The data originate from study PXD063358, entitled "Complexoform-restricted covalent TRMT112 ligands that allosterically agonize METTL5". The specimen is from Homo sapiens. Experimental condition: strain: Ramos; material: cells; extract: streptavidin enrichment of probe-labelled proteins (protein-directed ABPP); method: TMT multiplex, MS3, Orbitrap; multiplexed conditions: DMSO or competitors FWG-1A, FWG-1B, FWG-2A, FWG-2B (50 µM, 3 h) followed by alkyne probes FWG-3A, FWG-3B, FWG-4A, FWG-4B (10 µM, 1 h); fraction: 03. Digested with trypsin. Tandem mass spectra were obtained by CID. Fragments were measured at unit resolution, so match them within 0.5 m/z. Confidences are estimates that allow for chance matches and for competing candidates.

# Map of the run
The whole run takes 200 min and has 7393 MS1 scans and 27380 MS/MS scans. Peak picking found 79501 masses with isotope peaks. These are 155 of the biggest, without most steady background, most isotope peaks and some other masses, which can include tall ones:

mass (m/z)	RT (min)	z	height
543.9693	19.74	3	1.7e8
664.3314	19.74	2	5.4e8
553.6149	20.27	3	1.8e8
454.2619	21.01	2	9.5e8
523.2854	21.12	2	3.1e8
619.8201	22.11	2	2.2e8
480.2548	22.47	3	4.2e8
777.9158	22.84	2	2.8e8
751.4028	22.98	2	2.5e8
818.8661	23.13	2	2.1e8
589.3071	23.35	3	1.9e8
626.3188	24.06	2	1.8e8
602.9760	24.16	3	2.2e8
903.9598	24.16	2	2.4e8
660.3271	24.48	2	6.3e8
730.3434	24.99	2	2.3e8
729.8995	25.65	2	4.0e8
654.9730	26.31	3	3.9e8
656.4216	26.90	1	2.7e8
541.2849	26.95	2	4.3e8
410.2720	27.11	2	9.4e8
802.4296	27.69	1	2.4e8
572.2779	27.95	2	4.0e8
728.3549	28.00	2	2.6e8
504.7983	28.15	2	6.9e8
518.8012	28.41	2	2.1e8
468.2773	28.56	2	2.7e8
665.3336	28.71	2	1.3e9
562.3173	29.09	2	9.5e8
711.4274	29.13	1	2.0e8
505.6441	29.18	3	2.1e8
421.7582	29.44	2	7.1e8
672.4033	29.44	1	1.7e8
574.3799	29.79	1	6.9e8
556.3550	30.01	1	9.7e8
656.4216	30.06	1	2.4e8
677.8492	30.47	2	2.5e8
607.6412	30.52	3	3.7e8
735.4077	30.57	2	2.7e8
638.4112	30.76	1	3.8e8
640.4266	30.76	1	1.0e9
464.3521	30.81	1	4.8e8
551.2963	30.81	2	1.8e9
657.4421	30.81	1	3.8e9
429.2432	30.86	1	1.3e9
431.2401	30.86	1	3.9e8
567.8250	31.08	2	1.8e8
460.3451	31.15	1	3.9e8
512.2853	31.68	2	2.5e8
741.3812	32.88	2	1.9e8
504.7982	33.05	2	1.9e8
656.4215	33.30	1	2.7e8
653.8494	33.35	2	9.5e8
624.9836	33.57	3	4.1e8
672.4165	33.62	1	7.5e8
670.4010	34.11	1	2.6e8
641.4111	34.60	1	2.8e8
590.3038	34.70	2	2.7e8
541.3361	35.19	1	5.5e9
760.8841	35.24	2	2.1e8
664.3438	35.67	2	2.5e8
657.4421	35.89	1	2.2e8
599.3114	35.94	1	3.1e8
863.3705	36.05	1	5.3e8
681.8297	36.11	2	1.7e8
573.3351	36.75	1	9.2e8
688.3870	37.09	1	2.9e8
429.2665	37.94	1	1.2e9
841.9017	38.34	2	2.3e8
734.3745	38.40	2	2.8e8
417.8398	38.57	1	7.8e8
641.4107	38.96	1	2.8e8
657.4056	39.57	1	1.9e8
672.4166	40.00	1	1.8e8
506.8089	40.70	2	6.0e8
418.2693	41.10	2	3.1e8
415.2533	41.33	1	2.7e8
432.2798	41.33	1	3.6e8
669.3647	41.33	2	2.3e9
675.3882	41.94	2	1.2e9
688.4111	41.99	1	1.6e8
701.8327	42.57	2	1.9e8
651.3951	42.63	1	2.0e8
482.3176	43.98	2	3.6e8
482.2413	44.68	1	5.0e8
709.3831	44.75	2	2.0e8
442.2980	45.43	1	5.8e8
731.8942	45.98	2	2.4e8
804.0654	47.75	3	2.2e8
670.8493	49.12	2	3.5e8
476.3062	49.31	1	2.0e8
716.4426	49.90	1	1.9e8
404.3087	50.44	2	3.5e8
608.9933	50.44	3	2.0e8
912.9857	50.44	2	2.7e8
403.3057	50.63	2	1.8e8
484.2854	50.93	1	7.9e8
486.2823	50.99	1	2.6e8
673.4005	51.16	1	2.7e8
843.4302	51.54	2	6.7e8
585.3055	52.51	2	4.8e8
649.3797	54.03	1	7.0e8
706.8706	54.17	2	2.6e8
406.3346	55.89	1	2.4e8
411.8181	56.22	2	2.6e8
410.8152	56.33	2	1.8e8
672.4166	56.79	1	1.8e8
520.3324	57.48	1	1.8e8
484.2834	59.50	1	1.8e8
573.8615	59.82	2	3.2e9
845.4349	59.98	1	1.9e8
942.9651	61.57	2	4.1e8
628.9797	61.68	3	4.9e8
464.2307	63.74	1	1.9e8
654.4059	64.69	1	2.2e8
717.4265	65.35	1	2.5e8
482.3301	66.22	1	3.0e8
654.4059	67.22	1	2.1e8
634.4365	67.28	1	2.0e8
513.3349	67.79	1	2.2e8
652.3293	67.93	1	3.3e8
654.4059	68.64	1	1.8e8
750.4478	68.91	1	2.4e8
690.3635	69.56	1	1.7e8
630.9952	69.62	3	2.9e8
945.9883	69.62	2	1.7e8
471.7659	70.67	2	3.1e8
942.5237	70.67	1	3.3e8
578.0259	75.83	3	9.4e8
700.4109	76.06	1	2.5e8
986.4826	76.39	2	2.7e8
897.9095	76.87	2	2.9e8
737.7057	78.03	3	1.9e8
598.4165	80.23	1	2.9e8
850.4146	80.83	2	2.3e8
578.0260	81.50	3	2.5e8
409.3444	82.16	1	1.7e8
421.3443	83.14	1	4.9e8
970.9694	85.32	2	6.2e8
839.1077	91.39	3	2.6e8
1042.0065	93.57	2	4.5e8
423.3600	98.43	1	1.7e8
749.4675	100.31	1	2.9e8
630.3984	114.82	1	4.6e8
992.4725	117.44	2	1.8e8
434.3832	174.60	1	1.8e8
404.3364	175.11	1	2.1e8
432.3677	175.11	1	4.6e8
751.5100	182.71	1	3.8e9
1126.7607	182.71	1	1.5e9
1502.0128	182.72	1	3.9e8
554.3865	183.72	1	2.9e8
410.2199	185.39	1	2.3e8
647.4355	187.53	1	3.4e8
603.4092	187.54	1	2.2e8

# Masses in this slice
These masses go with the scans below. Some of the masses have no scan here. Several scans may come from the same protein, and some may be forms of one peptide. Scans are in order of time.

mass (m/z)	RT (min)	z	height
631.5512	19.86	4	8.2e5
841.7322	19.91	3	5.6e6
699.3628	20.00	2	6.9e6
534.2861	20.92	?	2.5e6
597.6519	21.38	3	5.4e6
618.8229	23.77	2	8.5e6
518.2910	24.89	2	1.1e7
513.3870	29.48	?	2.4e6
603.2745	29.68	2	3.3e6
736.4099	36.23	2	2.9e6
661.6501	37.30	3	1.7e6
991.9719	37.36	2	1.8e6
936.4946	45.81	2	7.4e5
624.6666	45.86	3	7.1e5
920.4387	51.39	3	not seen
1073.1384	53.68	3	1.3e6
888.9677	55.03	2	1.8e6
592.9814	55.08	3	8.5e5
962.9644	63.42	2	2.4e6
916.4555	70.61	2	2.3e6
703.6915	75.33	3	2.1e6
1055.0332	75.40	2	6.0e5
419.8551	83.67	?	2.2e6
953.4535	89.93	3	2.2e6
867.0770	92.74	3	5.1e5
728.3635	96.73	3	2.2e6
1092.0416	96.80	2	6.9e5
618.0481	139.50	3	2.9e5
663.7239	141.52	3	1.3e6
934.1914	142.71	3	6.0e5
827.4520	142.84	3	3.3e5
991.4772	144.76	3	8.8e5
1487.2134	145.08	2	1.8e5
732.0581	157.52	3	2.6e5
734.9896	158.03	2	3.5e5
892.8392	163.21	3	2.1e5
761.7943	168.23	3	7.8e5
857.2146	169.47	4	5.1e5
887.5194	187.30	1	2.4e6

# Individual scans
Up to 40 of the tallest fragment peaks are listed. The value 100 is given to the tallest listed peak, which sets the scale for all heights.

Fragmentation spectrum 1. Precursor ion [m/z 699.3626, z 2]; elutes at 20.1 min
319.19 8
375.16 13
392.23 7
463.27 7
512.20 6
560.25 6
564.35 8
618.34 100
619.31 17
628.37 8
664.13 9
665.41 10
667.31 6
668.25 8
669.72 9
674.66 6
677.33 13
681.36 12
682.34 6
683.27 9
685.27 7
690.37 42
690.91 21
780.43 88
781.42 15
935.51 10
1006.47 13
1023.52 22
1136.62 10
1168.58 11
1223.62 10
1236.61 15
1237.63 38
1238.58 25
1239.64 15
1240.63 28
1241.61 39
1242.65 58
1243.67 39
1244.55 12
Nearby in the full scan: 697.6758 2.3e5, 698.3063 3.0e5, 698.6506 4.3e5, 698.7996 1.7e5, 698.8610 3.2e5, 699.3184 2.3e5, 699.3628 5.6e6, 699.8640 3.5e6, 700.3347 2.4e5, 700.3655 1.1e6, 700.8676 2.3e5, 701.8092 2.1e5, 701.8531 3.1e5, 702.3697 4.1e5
Rank 1: [TMTpro]-SATTDNEISR - 99%
Matched peaks: 375.16: y_3, 392.23: b_1, 463.27: b_2, 564.35: b_3, 618.34: y_5, 619.31: y_5 M+1, 665.41: b_4, 690.37: precursor-H2O^2+, 780.43: b_5, 781.42: b_5 M+1, 935.51: y_8, 1006.47: y_9, 1023.52: b_7, 1136.62: b_8, 1223.62: b_9

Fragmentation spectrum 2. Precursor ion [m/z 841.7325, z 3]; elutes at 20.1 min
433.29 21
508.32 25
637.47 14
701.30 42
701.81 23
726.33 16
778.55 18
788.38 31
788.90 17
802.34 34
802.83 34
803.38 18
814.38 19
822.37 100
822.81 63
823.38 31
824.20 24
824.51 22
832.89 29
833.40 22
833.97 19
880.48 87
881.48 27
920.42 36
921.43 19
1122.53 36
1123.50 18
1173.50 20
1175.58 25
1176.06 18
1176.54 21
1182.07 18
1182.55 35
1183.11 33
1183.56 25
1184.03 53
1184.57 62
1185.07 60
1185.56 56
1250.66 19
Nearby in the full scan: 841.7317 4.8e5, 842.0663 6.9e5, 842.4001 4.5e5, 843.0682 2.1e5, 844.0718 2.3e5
Rank 1: [TMTpro]-QNGSNDSDRYSDNEEGK[TMTpro] - 90%
Matched peaks: 433.29: b_1, 508.32: y_2, 637.47: y_3, 701.30: y_9^2+, 788.38: b_5-NH3, 802.34: y_11^2+, 822.37: b_12^2+, 880.48: y_5, 881.48: y_5 M+1, 920.42: b_6, 921.43: b_6 M+1, 1122.53: b_8, 1123.50: b_8 M+1

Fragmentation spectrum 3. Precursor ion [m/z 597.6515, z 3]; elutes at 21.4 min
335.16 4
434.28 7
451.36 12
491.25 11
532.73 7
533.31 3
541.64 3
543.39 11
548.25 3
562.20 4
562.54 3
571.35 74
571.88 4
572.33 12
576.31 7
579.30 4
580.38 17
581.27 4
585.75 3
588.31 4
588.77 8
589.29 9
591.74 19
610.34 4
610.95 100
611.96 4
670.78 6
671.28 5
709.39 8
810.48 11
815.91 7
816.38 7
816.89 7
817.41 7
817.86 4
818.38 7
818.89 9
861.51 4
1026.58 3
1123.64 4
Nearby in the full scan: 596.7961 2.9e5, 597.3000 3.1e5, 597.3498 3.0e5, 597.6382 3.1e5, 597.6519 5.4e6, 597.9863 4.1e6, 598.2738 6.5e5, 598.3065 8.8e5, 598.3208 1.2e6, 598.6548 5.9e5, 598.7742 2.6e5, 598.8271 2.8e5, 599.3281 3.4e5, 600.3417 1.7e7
Rank 1: [TMTpro]-EHPPSETEEK[TMTpro] - 99%
Matched peaks: 451.36: y_1, 491.25: b_6^2+, 543.39: a_2, 571.35: b_2, 580.38: y_2, 581.27: y_2 M+1, 591.74: precursor-H2O^3+, 610.95: y_8^2+, 709.39: y_3, 810.48: y_4, 1026.58: y_6, 1123.64: y_7

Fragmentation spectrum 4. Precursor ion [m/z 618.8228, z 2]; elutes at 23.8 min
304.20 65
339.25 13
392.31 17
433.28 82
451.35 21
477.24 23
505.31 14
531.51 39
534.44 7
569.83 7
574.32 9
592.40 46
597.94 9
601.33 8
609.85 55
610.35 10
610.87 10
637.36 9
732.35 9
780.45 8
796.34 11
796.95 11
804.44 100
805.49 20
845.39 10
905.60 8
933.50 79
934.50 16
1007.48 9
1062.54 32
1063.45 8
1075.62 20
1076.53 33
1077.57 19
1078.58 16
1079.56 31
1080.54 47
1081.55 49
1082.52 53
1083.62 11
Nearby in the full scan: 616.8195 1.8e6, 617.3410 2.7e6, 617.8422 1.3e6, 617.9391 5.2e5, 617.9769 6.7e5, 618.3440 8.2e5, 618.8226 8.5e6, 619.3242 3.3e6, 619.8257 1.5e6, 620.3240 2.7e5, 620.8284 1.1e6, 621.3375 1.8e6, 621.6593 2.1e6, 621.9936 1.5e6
Rank 1: [TMTpro]-SLSPDEER - 99%
Matched peaks: 304.20: y_2, 392.31: b_1, 433.28: y_3, 477.24: a_2, 505.31: b_2, 574.32: b_3-H2O, 592.40: b_3, 609.85: precursor-H2O^2+, 732.35: y_6, 804.44: b_5, 805.49: b_5 M+1, 845.39: y_7, 905.60: a_6, 933.50: b_6, 934.50: b_6 M+1, 1062.54: b_7, 1063.45: b_7 M+1

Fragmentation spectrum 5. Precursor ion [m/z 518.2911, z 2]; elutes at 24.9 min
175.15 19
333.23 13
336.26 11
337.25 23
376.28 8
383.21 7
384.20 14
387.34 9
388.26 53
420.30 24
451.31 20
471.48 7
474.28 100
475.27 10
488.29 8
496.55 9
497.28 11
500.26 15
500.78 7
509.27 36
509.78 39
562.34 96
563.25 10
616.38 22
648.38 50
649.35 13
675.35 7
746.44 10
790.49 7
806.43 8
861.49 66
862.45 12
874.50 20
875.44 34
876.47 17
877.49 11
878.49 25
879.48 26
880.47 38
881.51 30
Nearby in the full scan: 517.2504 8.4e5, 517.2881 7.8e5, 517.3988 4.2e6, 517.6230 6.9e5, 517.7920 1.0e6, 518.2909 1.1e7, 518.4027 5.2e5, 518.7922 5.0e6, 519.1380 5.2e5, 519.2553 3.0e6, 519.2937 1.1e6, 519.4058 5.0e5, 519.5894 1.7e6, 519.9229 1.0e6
Rank 1: [TMTpro]-AVSSPDR - 98%
Matched peaks: 175.15: y_1, 376.28: b_1, 387.34: y_3, 474.28: y_4, 509.78: precursor-H2O^2+, 562.34: b_3, 563.25: b_3 M+1, 746.44: b_5, 861.49: b_6, 862.45: b_6 M+1

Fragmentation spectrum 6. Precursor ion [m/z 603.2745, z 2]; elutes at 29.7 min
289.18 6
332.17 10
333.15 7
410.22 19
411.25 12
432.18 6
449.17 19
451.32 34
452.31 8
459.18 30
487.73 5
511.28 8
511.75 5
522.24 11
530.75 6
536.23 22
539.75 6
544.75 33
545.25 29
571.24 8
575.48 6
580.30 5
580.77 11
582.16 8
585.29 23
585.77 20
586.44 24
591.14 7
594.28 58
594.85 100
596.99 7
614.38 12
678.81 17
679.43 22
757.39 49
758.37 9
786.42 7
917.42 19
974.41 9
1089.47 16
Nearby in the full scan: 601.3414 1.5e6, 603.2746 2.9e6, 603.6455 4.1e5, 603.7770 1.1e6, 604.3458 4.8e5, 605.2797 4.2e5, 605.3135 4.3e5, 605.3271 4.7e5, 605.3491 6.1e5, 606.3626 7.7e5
Rank 1: [TMTpro]-DSSYC[Carbamidomethyl]GNV - 98%
Matched peaks: 289.18: y_3, 432.18: y_4-NH3, 449.17: y_4, 757.39: b_4, 758.37: b_4 M+1, 786.42: y_7, 917.42: b_5, 974.41: b_6

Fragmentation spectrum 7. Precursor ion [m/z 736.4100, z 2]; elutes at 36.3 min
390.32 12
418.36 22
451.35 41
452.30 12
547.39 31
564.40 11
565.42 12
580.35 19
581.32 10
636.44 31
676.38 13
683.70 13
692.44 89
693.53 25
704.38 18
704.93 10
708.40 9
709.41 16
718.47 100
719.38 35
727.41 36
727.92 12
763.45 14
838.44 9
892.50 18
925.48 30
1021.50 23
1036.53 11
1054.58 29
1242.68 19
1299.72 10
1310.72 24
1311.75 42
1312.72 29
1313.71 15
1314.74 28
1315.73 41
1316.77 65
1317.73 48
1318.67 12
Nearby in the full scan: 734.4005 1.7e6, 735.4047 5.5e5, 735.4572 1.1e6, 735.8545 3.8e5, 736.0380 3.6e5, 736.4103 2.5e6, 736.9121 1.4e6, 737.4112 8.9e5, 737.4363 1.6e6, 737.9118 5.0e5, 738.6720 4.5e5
Rank 1: [TMTpro]-LESEEEK[TMTpro] - 99%
Matched peaks: 390.32: a_1, 418.36: b_1, 451.35: y_1, 452.30: y_1 M+1, 547.39: b_2, 580.35: y_2, 692.44: y_3-NH3, 693.53: y_3-NH3 M+1, 709.41: y_3, 727.41: precursor-H2O^2+, 763.45: b_4, 838.44: y_4, 892.50: b_5, 925.48: y_5, 1021.50: b_6, 1036.53: y_6-H2O, 1054.58: y_6

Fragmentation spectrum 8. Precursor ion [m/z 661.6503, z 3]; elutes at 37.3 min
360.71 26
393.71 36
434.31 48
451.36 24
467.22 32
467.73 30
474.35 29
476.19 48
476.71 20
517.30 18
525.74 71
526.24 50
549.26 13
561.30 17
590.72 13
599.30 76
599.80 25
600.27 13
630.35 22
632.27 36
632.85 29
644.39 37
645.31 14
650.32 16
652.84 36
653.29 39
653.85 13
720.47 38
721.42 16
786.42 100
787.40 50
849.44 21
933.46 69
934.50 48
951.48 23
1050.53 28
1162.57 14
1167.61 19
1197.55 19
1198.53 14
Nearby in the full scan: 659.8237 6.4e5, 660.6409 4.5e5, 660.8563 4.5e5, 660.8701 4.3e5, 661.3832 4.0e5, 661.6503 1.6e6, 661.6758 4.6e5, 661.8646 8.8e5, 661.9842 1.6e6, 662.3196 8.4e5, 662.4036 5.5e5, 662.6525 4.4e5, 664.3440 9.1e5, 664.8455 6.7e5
Rank 1: [TMTpro]-DNSSNEVFPQGAEER - 90%
Matched peaks: 393.71: y_7^2+, 467.22: y_8^2+, 525.74: b_7^2+, 561.30: y_5, 599.30: b_8^2+, 786.42: y_7, 787.40: y_7 M+1, 933.46: y_8, 934.50: y_8 M+1, 951.48: b_6, 1050.53: b_7, 1197.55: b_8, 1198.53: b_8 M+1

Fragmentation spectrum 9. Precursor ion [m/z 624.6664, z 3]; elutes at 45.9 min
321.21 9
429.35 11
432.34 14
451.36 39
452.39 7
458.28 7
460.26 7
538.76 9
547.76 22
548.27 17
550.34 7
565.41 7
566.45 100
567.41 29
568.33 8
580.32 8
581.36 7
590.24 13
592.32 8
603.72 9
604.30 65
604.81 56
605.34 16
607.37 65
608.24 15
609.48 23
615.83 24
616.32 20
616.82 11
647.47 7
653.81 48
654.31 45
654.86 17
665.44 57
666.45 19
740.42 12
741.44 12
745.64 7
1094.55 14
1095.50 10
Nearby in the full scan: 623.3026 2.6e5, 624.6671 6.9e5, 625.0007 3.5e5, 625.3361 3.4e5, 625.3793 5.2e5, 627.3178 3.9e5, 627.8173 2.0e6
Rank 1: [TMTpro]-SEGDGTQDIVDK[TMTpro] - 99%
Matched peaks: 451.36: y_1, 452.39: y_1 M+1, 538.76: b_8-H2O^2+, 547.76: b_8^2+, 550.34: a_3, 566.45: y_2, 567.41: y_2 M+1, 590.24: y_8^2+, 604.30: b_9^2+, 647.47: y_3-H2O, 653.81: b_10^2+, 665.44: y_3, 666.45: y_3 M+1, 1094.55: b_8, 1095.50: b_8 M+1

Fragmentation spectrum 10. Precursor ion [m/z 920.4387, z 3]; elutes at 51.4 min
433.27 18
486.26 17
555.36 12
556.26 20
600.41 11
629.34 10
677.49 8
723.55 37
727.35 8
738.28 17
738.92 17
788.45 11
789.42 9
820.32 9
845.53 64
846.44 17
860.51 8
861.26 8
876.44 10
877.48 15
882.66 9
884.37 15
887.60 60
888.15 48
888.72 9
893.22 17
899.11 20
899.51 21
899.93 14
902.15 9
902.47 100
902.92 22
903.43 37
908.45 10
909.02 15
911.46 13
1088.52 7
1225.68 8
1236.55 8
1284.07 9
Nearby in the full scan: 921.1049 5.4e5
Rank 1: [TMTpro]-QPVSEPPADQVASDM[Oxidation]PHS[Phospho]PTLR - 70%; [TMTpro]-QPVSEPPADQVAS[Phospho]DM[Oxidation]PHSPTLR - 20%
Matched peaks for the first candidate: 433.27: b_1, 486.26: y_4, 555.36: y_5-H3PO4, 629.34: b_3, 677.49: b_10^2+, 727.35: b_11^2+, 845.53: b_5, 846.44: b_5 M+1, 888.15: precursor-H3PO4^3+, 909.02: y_17-H3PO4^2+, 1088.52: b_18-H3PO4^2+, 1225.68: b_9, 1284.07: b_21-H2O^2+

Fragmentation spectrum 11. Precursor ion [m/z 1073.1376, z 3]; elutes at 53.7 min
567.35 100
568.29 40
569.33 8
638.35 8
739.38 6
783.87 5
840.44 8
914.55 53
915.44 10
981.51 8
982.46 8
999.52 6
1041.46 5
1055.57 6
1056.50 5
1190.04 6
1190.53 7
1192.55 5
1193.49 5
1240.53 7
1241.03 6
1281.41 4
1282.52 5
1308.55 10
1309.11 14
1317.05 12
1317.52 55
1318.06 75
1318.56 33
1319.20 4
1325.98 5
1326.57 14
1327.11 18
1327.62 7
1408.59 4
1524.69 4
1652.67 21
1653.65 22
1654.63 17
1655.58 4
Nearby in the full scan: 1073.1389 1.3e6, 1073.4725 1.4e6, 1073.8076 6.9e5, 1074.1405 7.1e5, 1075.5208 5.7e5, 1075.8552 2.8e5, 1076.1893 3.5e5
Rank 1: [TMTpro]-M[Oxidation]C[Carbamidomethyl]YQC[Carbamidomethyl]ESEDEPQADGSGLTTAPPTPR - 90%
Matched peaks: 567.35: y_5, 568.29: y_5 M+1, 638.35: y_6, 739.38: y_7, 783.87: y_16^2+, 840.44: y_8, 1192.55: b_6, 1193.49: b_6 M+1, 1317.52: b_21-H2O^2+, 1325.98: b_21^2+, 1408.59: b_8, 1652.67: b_10, 1653.65: b_10 M+1

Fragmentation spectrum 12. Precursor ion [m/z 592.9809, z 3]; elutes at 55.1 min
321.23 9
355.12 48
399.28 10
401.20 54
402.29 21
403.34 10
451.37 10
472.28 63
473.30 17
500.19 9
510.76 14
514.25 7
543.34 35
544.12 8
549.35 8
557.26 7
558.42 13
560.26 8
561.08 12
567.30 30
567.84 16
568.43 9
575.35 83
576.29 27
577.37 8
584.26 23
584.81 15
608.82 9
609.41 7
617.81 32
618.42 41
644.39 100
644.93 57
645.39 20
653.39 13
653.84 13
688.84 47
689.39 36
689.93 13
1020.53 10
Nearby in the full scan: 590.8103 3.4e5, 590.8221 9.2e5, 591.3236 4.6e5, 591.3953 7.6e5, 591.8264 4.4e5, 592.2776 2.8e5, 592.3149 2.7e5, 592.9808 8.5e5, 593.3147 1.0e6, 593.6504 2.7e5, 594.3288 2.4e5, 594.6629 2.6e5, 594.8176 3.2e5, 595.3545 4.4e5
Rank 1: [TMTpro]-ALSEGEEITAAPER - 99%
Matched peaks: 401.20: y_3, 402.29: y_3 M+1, 472.28: y_4, 473.30: y_4 M+1, 510.76: b_7^2+, 543.34: y_5, 558.42: b_3-H2O or b_8-H2O^2+, 567.30: b_8^2+, 608.82: b_9-H2O^2+, 617.81: b_9^2+, 644.39: y_6, 644.93: y_12^2+, 653.39: b_10^2+, 688.84: b_11^2+, 1020.53: b_7

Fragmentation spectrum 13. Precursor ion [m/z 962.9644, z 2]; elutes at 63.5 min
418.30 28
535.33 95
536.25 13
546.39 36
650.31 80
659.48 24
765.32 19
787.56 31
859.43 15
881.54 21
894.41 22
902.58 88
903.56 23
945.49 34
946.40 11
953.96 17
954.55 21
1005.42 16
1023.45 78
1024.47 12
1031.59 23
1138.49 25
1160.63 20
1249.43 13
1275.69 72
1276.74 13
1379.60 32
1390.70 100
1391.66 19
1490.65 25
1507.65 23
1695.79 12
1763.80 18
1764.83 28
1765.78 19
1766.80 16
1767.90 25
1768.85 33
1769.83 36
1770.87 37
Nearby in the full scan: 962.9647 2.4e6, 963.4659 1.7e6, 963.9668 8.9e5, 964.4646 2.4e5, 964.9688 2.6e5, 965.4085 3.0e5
Rank 1: [TMTpro]-LQLQDEEDDSLC[Carbamidomethyl]R - 99%
Matched peaks: 418.30: b_1, 535.33: y_4, 536.25: y_4 M+1, 546.39: b_2, 650.31: y_5, 659.48: b_3, 765.32: y_6, 787.56: b_4, 894.41: y_7, 902.58: b_5, 903.56: b_5 M+1, 953.96: precursor-H2O^2+, 1005.42: y_8-H2O, 1023.45: y_8, 1024.47: y_8 M+1, 1031.59: b_6, 1138.49: y_9, 1160.63: b_7, 1249.43: y_10-NH3, 1275.69: b_8, 1276.74: b_8 M+1, 1379.60: y_11, 1390.70: b_9, 1391.66: b_9 M+1, 1490.65: y_12-NH3, 1507.65: y_12

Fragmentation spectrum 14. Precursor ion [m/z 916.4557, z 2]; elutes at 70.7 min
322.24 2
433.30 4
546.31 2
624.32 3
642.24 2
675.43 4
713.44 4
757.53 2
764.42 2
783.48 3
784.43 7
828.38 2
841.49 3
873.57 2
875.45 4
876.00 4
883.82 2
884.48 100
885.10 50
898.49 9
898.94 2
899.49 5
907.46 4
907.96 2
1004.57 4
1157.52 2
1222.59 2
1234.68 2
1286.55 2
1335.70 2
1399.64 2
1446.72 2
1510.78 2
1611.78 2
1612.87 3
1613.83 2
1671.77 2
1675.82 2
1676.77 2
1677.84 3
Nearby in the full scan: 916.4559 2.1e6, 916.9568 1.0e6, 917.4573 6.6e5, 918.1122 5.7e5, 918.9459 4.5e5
Rank 1: [TMTpro]-QIESLETEM[Oxidation]EFR - 90%
Matched peaks: 322.24: y_2, 433.30: b_1, 546.31: b_2, 675.43: b_3, 828.38: y_6, 875.45: b_5, 907.46: precursor-H2O^2+, 1004.57: b_6, 1157.52: y_9, 1234.68: b_8, 1286.55: y_10, 1510.78: b_10

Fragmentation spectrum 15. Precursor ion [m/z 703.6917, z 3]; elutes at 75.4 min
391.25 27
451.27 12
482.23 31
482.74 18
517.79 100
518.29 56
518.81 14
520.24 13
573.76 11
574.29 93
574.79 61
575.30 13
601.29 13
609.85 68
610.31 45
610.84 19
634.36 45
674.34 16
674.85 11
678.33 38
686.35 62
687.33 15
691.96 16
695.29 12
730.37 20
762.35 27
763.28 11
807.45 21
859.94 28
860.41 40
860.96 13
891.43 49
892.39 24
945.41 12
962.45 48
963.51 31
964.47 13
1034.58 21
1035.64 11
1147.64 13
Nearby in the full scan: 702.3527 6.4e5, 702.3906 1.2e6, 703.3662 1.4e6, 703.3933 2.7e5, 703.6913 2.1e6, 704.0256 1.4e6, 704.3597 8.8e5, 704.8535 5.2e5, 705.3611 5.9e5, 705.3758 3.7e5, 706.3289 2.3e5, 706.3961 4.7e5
Rank 1: [TMTpro]-SVTLEEAIAEQNESER - 99%
Matched peaks: 391.25: y_3, 520.24: y_4, 573.76: y_10^2+, 574.79: b_8^2+, 609.85: b_9^2+, 634.36: y_5, 674.34: b_10^2+, 762.35: y_6, 763.28: y_6 M+1, 860.41: b_13^2+, 891.43: y_7, 892.39: y_7 M+1, 962.45: y_8, 1034.58: b_7, 1035.64: b_7 M+1, 1147.64: b_8

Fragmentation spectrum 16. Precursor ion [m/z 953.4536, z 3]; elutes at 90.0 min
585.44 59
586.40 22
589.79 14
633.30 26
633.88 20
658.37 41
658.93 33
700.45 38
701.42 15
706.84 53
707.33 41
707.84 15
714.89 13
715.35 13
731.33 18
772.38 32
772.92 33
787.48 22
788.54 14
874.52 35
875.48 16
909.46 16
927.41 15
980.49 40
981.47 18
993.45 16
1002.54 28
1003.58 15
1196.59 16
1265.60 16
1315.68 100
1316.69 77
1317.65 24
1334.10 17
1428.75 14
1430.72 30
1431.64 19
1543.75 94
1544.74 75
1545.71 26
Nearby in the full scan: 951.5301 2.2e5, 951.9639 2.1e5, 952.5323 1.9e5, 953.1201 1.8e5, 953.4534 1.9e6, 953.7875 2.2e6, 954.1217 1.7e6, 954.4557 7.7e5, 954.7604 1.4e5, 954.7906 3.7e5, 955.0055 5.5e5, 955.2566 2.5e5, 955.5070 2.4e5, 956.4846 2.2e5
Rank 1: [TMTpro]-SSEDDAASESFLPSEGASSDPVTLR - 90%
Matched peaks: 585.44: y_5, 586.40: y_5 M+1, 658.37: y_13^2+, 700.45: y_6, 701.42: y_6 M+1, 714.89: y_14^2+, 772.38: b_12^2+, 787.48: y_7, 874.52: y_8, 875.48: y_8 M+1, 909.46: b_6, 980.49: b_7, 981.47: b_7 M+1, 1002.54: y_10, 1003.58: y_10 M+1, 1196.59: b_9, 1265.60: b_10-H2O, 1315.68: y_13, 1316.69: y_13 M+1, 1428.75: y_14, 1430.72: b_11, 1431.64: b_11 M+1, 1543.75: b_12, 1544.74: b_12 M+1

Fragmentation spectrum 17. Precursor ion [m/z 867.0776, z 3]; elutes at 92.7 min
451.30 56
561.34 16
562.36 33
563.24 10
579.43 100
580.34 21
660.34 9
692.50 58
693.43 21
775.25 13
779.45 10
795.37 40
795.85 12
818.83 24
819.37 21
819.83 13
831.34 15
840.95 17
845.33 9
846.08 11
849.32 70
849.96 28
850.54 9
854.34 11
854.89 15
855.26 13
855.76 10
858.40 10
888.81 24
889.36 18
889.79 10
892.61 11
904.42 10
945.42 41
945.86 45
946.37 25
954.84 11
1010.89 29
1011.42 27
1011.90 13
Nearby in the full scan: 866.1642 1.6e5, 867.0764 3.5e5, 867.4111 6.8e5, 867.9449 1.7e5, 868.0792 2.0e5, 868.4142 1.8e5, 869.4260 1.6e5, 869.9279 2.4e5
Rank 1: TDVLC[Carbamidomethyl]ADEEEDC[Carbamidomethyl]QAASLLQK[TMTpro] - 90%
Matched peaks: 451.30: y_1, 561.34: y_2-H2O or a_5, 579.43: y_2, 580.34: y_2 M+1, 660.34: b_6, 692.50: y_3, 693.43: y_3 M+1, 775.25: b_7, 818.83: b_14^2+, 854.34: b_15^2+, 892.61: y_5, 904.42: b_8, 945.42: b_17-H2O^2+, 1010.89: b_18^2+

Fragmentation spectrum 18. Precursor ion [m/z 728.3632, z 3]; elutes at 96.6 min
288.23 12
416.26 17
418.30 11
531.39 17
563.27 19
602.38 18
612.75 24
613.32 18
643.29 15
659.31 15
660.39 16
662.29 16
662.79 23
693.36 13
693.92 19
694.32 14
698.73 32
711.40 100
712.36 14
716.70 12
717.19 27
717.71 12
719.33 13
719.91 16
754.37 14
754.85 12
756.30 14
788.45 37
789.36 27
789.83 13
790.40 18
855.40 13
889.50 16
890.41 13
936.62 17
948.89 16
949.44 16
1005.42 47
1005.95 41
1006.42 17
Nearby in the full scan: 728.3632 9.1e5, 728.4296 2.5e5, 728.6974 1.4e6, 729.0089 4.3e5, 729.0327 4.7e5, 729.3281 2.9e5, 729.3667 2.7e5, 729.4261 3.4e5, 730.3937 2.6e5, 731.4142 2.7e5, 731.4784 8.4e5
Rank 1: [TMTpro]-LLAEGFDDETEDQQLR - 99%
Matched peaks: 288.23: y_2, 416.26: y_3, 418.30: b_1, 531.39: b_2, 602.38: b_3, 659.31: y_5, 698.73: y_11^2+ or b_10^2+, 788.45: b_5 or y_6, 889.50: y_7, 1005.42: b_15^2+

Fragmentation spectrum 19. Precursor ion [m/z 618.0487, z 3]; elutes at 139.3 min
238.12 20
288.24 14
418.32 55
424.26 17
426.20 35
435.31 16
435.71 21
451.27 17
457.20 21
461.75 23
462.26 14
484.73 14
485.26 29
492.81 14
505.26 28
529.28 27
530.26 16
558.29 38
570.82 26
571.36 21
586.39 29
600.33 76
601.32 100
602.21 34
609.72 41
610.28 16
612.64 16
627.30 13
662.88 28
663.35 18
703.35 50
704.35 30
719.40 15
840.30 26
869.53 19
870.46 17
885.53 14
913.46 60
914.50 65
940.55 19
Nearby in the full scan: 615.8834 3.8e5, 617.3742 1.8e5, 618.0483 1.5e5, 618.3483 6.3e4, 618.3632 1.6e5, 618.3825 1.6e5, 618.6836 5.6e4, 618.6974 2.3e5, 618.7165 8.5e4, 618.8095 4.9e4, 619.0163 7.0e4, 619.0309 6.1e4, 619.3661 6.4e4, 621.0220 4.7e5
Rank 1: [TMTpro]-SIPPGLVNGLALQLR - 90%
Matched peaks: 288.24: y_2, 485.26: b_7^2+, 505.26: b_2, 529.28: y_4, 570.82: b_9^2+, 600.33: y_5, 627.30: b_10^2+, 662.88: b_11^2+, 719.40: b_12^2+, 869.53: b_6

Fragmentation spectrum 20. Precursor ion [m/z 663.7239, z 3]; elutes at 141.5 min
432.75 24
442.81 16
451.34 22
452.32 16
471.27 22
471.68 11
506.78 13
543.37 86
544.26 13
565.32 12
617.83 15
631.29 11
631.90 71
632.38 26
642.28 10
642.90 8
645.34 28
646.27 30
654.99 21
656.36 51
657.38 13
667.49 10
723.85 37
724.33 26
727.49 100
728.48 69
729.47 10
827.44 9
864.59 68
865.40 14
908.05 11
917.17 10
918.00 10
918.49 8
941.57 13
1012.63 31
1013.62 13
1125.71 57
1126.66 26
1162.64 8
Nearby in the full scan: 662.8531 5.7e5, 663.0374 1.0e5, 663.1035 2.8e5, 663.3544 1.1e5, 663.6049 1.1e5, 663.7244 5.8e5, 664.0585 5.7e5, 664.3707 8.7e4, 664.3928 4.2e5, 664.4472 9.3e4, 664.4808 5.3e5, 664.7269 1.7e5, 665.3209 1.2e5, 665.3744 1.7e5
Rank 1: [TMTpro]-FLYVGGALHALPTGLR - 99%
Matched peaks: 432.75: y_8^2+, 543.37: y_5, 544.26: y_5 M+1, 565.32: b_2, 656.36: y_6, 657.38: y_6 M+1, 667.49: b_10^2+, 723.85: b_11^2+, 727.49: y_7, 827.44: b_4, 864.59: y_8, 865.40: y_8 M+1, 908.05: b_15^2+, 941.57: b_6, 1012.63: b_7, 1013.62: b_7 M+1, 1125.71: b_8, 1126.66: b_8 M+1, 1162.64: y_12

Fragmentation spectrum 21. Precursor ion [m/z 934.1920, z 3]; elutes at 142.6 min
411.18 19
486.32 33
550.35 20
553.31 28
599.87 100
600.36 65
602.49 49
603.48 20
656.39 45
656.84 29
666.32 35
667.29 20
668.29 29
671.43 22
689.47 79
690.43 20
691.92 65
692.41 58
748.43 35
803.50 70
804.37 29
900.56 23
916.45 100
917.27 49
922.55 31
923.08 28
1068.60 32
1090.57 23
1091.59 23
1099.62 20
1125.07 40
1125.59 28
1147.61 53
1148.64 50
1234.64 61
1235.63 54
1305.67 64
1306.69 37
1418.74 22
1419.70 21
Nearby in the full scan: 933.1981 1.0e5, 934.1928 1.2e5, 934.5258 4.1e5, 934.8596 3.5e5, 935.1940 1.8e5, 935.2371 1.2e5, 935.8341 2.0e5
Rank 1: [TMTpro]-LALSPNAQVLALASGSSIHLYNTR - 99%
Matched peaks: 550.35: b_8^2+, 553.31: y_4, 602.49: b_3, 603.48: b_3 M+1, 666.32: y_5, 667.29: y_5 M+1, 671.43: b_4-H2O, 689.47: b_4, 690.43: b_4 M+1, 748.43: b_12^2+, 803.50: y_6, 804.37: y_6 M+1, 900.56: b_6, 916.45: y_7, 917.27: y_7 M+1, 1068.60: b_19^2+, 1090.57: y_9, 1099.62: b_8, 1125.07: b_20^2+, 1147.61: y_10, 1234.64: y_11, 1235.63: y_11 M+1, 1305.67: y_12, 1306.69: y_12 M+1, 1418.74: y_13, 1419.70: y_13 M+1

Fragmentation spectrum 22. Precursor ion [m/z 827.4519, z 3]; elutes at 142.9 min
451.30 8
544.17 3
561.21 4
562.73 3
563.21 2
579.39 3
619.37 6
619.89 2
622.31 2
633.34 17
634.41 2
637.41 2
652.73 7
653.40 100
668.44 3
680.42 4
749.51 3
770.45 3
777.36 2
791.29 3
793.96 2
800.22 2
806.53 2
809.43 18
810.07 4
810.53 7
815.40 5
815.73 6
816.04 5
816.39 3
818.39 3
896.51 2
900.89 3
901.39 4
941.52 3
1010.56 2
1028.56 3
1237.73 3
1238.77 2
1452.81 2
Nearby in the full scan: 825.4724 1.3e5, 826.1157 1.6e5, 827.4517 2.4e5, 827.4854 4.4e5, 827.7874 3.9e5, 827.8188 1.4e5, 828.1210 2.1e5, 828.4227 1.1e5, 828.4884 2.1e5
Rank 1: [TMTpro]-IAFIFNNLSQSNM[Oxidation]TQK[TMTpro] - 99%
Matched peaks: 451.30: y_1, 579.39: y_2, 622.31: y_8^2+, 653.40: b_9-H2O^2+, 680.42: y_3, 749.51: b_4, 770.45: b_11^2+, 809.43: y_4-H2O, 896.51: b_5, 900.89: b_13^2+, 941.52: y_5, 1028.56: y_6, 1237.73: b_8, 1238.77: b_8 M+1, 1452.81: b_10

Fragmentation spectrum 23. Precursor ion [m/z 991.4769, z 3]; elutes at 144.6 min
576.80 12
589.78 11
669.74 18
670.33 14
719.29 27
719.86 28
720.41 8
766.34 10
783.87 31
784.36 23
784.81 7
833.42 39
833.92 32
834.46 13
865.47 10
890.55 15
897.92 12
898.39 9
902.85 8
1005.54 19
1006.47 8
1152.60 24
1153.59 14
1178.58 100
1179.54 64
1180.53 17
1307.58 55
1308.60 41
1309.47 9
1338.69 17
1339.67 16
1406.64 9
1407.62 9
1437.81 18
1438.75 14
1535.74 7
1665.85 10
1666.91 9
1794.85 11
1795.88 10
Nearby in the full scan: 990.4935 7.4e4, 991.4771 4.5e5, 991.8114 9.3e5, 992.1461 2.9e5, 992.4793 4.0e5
Rank 1: [TMTpro]-LEETLDFGEVEVEPSEVEDFEAR - 90%
Matched peaks: 576.80: b_7^2+, 589.78: y_10^2+, 766.34: y_6, 783.87: b_11^2+, 833.42: b_12^2+, 865.47: y_7, 890.55: b_5, 897.92: b_13^2+, 902.85: y_16-NH3^2+, 1005.54: b_6, 1006.47: b_6 M+1, 1152.60: b_7, 1153.59: b_7 M+1, 1178.58: y_10, 1179.54: y_10 M+1, 1307.58: y_11, 1308.60: y_11 M+1, 1338.69: b_9, 1339.67: b_9 M+1, 1406.64: y_12, 1407.62: y_12 M+1, 1437.81: b_10, 1438.75: b_10 M+1, 1535.74: y_13, 1665.85: b_12, 1666.91: b_12 M+1, 1794.85: b_13, 1795.88: b_13 M+1

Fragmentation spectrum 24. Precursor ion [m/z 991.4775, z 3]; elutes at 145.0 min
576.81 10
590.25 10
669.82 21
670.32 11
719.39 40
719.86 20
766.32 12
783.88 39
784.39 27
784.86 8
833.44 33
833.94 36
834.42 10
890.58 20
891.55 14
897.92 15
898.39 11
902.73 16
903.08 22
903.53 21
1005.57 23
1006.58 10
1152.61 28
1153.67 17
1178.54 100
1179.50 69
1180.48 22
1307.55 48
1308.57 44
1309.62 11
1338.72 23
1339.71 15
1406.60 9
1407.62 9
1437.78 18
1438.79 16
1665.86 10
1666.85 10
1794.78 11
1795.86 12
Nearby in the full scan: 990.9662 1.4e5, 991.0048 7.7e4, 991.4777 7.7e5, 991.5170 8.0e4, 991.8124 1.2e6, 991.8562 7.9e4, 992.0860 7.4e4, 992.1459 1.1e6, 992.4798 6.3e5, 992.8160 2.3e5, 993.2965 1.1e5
Same precursor as scan 23 and at about the same time. Recurring here: that scan's b_12^2+, b_13, b_13^2+, y_6, y_10, y_10^2+, y_11 and y_12.
Rank 1: [TMTpro]-LEETLDFGEVEVEPSEVEDFEAR - 90%
Matched peaks: 576.81: b_7^2+, 590.25: y_10^2+, 669.82: b_9^2+, 719.39: b_10^2+, 766.32: y_6, 783.88: b_11^2+, 833.44: b_12^2+, 890.58: b_5, 891.55: b_5 M+1, 897.92: b_13^2+, 1005.57: b_6, 1006.58: b_6 M+1, 1152.61: b_7, 1153.67: b_7 M+1, 1178.54: y_10, 1179.50: y_10 M+1, 1307.55: y_11, 1308.57: y_11 M+1, 1338.72: b_9, 1339.71: b_9 M+1, 1406.60: y_12, 1407.62: y_12 M+1, 1437.78: b_10, 1438.79: b_10 M+1, 1665.86: b_12, 1666.85: b_12 M+1, 1794.78: b_13, 1795.86: b_13 M+1

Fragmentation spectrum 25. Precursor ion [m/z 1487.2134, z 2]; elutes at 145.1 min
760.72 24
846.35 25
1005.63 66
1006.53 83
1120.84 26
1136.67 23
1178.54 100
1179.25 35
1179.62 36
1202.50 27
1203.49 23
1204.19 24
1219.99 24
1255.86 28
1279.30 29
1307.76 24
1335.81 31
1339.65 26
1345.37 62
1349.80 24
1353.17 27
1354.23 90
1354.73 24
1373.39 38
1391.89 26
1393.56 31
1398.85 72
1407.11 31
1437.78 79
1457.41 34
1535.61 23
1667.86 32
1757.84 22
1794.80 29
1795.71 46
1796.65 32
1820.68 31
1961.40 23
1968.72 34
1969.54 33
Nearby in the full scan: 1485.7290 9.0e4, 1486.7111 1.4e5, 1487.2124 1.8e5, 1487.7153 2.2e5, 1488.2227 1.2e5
Rank 1: [TMTpro]-LEETLDFGEVEVEPSEVEDFEAR at M+1 - 90%
Matched peaks: 1005.63: b_6, 1178.54: y_10, 1307.76: y_11, 1437.78: b_10, 1535.61: y_13, 1794.80: b_13, 1820.68: y_16

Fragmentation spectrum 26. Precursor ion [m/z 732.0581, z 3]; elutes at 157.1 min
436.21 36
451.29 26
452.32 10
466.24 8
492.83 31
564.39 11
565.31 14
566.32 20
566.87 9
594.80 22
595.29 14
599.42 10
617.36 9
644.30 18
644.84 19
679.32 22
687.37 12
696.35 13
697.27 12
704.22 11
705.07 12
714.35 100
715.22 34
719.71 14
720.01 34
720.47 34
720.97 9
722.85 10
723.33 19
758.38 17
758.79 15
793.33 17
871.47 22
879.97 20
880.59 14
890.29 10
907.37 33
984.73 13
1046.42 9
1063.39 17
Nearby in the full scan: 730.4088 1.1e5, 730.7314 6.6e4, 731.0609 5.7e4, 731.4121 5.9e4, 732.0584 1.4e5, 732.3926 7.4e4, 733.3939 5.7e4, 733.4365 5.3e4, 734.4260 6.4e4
Rank 1: [TMTpro]-GVLIALLM[Oxidation]GVNNNETC[Carbamidomethyl]R - 99%
Matched peaks: 436.21: y_3, 492.83: b_7^2+, 565.31: y_4, 566.32: b_8^2+, 594.80: b_9^2+, 644.30: b_10^2+, 679.32: y_5, 687.37: b_4, 758.38: b_5 or b_12^2+, 793.33: y_6, 879.97: b_14^2+, 890.29: y_7-NH3, 907.37: y_7, 984.73: b_7, 1063.39: y_9

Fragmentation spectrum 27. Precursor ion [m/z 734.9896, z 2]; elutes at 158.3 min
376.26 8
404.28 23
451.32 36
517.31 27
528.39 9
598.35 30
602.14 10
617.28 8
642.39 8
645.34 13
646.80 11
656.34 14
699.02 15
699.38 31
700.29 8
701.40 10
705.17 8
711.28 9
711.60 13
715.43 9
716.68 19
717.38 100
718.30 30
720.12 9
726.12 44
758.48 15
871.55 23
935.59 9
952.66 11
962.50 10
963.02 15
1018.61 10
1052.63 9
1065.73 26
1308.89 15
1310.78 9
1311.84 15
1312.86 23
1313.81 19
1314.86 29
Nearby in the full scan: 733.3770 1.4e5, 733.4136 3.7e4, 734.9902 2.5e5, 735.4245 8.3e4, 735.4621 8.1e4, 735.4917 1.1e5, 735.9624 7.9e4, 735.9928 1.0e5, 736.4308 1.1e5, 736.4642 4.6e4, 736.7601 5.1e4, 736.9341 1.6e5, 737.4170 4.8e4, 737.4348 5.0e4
Rank 1: [TMTpro]-VIQLLFK[TMTpro] - 99%
Matched peaks: 376.26: a_1, 404.28: b_1, 451.32: y_1, 517.31: b_2, 598.35: y_2, 617.28: a_3, 645.34: b_3, 711.60: y_3, 726.12: precursor-H2O^2+, 758.48: b_4, 871.55: b_5, 935.59: y_5-NH3, 952.66: y_5, 1018.61: b_6, 1065.73: y_6

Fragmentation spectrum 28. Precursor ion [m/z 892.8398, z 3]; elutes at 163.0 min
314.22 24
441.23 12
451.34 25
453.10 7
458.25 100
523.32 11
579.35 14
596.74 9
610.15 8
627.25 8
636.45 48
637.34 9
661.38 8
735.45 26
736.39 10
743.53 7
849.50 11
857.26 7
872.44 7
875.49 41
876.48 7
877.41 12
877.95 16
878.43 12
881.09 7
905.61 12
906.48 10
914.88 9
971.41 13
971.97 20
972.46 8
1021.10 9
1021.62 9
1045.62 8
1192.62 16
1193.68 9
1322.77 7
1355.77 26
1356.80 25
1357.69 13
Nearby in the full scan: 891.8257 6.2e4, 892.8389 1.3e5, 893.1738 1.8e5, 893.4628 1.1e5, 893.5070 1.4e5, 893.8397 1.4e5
Rank 1: [TMTpro]-LQAPM[Oxidation]ALFYPATFGIVGQK[TMTpro] - 90%
Matched peaks: 451.34: y_1, 523.32: b_7^2+, 579.35: y_2, 636.45: y_3, 637.34: y_3 M+1, 661.38: y_10^2+, 735.45: y_4, 736.39: y_4 M+1, 877.41: b_13-H2O^2+, 905.61: y_6, 914.88: b_14^2+, 971.97: b_15^2+, 1021.10: b_16^2+, 1045.62: b_7, 1192.62: b_8, 1193.68: b_8 M+1, 1355.77: b_9, 1356.80: b_9 M+1

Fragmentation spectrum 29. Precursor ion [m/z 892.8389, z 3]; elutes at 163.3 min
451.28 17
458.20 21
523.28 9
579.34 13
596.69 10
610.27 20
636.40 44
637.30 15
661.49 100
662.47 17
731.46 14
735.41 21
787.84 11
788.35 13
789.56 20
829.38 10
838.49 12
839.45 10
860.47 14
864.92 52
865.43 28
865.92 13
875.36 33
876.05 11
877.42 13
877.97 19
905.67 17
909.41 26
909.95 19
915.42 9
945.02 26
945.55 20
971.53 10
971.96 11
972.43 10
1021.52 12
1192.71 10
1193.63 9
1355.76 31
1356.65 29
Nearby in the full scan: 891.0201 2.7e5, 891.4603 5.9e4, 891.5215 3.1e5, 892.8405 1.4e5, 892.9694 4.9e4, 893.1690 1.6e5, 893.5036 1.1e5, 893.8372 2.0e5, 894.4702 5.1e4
The same precursor as scan 28 and at about the same time. The peaks in common include scan 28's b_9, b_15^2+, y_1, y_2, y_3, y_4, y_6 and y_10^2+.
Rank 1: [TMTpro]-LQAPM[Oxidation]ALFYPATFGIVGQK[TMTpro] - 90%
Matched peaks: 451.28: y_1, 579.34: y_2, 636.40: y_3, 637.30: y_3 M+1, 661.49: y_10^2+, 735.41: y_4, 877.42: b_13-H2O^2+, 905.67: y_6, 915.42: b_6-NH3 or b_14^2+, 971.53: b_15^2+, 1021.52: b_16^2+ or y_16-H2O^2+, 1192.71: b_8, 1193.63: b_8 M+1, 1355.76: b_9, 1356.65: b_9 M+1

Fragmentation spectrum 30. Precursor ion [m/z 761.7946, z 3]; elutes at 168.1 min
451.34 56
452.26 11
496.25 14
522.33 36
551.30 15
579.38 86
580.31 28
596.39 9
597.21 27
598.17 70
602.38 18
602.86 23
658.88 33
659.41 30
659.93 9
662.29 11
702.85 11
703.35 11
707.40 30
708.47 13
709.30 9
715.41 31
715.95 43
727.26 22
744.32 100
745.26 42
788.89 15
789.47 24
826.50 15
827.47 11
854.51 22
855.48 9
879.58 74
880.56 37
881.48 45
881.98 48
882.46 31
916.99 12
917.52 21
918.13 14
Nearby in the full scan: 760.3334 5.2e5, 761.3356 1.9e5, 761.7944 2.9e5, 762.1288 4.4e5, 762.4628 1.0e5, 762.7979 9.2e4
Rank 1: [TMTpro]-FGTVAVPNILLFQGAK[TMTpro] - 99%
Matched peaks: 451.34: y_1, 522.33: y_2, 579.38: y_3, 580.31: y_3 M+1, 602.86: b_9^2+, 658.88: b_10^2+, 702.85: y_10^2+, 707.40: y_4, 708.47: y_4 M+1, 715.41: b_11^2+, 789.47: b_12^2+, 854.51: y_5, 855.48: y_5 M+1, 879.58: b_6, 880.56: b_6 M+1, 881.98: b_14^2+, 917.52: b_15^2+

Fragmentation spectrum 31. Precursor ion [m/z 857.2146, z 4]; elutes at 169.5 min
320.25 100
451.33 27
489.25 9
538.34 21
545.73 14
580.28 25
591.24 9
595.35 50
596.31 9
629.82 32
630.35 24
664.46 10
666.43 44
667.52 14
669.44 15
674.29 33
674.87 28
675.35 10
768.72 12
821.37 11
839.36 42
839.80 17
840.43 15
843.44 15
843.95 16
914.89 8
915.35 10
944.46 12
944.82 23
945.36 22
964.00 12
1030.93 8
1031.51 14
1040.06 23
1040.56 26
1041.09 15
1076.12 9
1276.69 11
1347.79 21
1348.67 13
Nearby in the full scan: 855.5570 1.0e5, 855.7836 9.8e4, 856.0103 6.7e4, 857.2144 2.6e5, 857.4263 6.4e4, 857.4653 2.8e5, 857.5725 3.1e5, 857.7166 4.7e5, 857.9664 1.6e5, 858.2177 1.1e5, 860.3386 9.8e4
Rank 1: [TMTpro]-FYYQALSVAPQIGM[Oxidation]PFNQLGTLAGSK[TMTpro] - 90%
Matched peaks: 451.33: y_1, 489.25: b_5^2+, 538.34: y_2, 595.35: y_3, 596.31: y_3 M+1, 666.43: y_4, 667.52: y_4 M+1, 674.29: b_9^2+, 843.44: b_12^2+, 945.36: b_14^2+, 1040.56: y_17^2+, 1276.69: b_8, 1347.79: b_9, 1348.67: b_9 M+1

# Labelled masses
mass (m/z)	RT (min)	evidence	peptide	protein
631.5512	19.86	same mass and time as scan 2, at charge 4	[TMTpro]-QNGSNDSDRYSDNEEGK[TMTpro]	TMPO
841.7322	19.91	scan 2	[TMTpro]-QNGSNDSDRYSDNEEGK[TMTpro]	TMPO
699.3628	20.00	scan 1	[TMTpro]-SATTDNEISR	VEZT
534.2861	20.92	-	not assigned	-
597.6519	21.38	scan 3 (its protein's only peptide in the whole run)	[TMTpro]-EHPPSETEEK[TMTpro]	MLYCD (rests on one peptide)
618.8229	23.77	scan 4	[TMTpro]-SLSPDEER	RIF1
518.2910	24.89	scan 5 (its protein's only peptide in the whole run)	[TMTpro]-AVSSPDR	BTN2A1 (rests on one peptide)
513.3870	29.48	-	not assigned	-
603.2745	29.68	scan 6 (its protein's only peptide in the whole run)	[TMTpro]-DSSYC[Carbamidomethyl]GNV	TMEM131L (rests on one peptide)
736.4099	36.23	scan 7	[TMTpro]-LESEEEK[TMTpro]	RBM5
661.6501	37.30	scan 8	[TMTpro]-DNSSNEVFPQGAEER	VEZT
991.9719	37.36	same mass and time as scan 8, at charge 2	[TMTpro]-DNSSNEVFPQGAEER	VEZT
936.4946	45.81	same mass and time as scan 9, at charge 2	[TMTpro]-SEGDGTQDIVDK[TMTpro]	RIF1
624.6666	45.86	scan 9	[TMTpro]-SEGDGTQDIVDK[TMTpro]	RIF1
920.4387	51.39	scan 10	[TMTpro]-QPVSEPPADQVASDM[Oxidation]PHS[Phospho]PTLR (site uncertain)	BCOR
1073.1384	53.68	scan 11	[TMTpro]-M[Oxidation]C[Carbamidomethyl]YQC[Carbamidomethyl]ESEDEPQADGSGLTTAPPTPR	VEZT
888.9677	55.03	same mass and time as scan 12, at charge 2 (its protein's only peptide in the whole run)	[TMTpro]-ALSEGEEITAAPER	CFAP410 (rests on one peptide)
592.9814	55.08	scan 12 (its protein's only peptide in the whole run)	[TMTpro]-ALSEGEEITAAPER	CFAP410 (rests on one peptide)
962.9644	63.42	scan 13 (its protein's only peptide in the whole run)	[TMTpro]-LQLQDEEDDSLC[Carbamidomethyl]R	RNF34 (rests on one peptide)
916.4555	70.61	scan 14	[TMTpro]-QIESLETEM[Oxidation]EFR	KIF4A
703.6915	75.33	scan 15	[TMTpro]-SVTLEEAIAEQNESER	BCOR
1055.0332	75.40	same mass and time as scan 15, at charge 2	[TMTpro]-SVTLEEAIAEQNESER	BCOR
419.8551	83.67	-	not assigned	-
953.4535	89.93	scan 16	[TMTpro]-SSEDDAASESFLPSEGASSDPVTLR	AMFR
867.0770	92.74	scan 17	TDVLC[Carbamidomethyl]ADEEEDC[Carbamidomethyl]QAASLLQK[TMTpro]	BCOR
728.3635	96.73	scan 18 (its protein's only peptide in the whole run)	[TMTpro]-LLAEGFDDETEDQQLR	AP4E1 (rests on one peptide)
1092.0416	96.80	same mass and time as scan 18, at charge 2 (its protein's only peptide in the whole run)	[TMTpro]-LLAEGFDDETEDQQLR	AP4E1 (rests on one peptide)
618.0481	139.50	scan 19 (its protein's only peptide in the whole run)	[TMTpro]-SIPPGLVNGLALQLR	BID (rests on one peptide)
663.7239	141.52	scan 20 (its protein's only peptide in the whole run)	[TMTpro]-FLYVGGALHALPTGLR	PPOX (rests on one peptide)
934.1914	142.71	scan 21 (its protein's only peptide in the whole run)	[TMTpro]-LALSPNAQVLALASGSSIHLYNTR	TBL2 (rests on one peptide)
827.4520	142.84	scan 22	[TMTpro]-IAFIFNNLSQSNM[Oxidation]TQK[TMTpro]	CNOT1
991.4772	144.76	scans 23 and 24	[TMTpro]-LEETLDFGEVEVEPSEVEDFEAR	AMFR
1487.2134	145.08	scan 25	[TMTpro]-LEETLDFGEVEVEPSEVEDFEAR at M+1	AMFR
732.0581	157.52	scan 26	[TMTpro]-GVLIALLM[Oxidation]GVNNNETC[Carbamidomethyl]R	BAG5
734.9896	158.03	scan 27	[TMTpro]-VIQLLFK[TMTpro]	KIF4A (or a close relative)
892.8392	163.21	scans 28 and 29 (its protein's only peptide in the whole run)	[TMTpro]-LQAPM[Oxidation]ALFYPATFGIVGQK[TMTpro]	ACTR8 (rests on one peptide)
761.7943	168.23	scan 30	[TMTpro]-FGTVAVPNILLFQGAK[TMTpro]	TXNDC15
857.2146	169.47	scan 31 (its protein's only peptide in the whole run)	[TMTpro]-FYYQALSVAPQIGM[Oxidation]PFNQLGTLAGSK[TMTpro]	SMG5 (rests on one peptide)
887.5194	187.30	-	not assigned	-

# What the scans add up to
- Scans 1, 8 and 11: 3 peptides of Vezatin (VEZT, Q9HBM0). These scans cover residues 651-660 and 675-715 of its 779 residues.
- Scans 4 and 9: 2 peptides of Telomere-associated protein RIF1 (RIF1, Q5UIP0). These scans cover residues 1513-1524 and 2391-2398 of its 2472 residues.
- Scans 10, 15 and 17: 3 peptides of BCL-6 corepressor (BCOR, Q6W2J9). These scans cover residues 1064-1079, 1110-1131 and 1330-1349 of its 1755 residues.
- Scans 14 and 27: 2 peptides of Chromosome-associated kinesin KIF4A (KIF4A, O95239). These scans cover residues 118-124 and 819-830 of its 1232 residues. 1 of the peptides could also come from a close relative.
- Scans 16, 23, 24 and 25: 2 peptides of E3 ubiquitin-protein ligase AMFR (AMFR, Q9UKV5). These scans cover residues 545-567 and 601-625 of its 643 residues.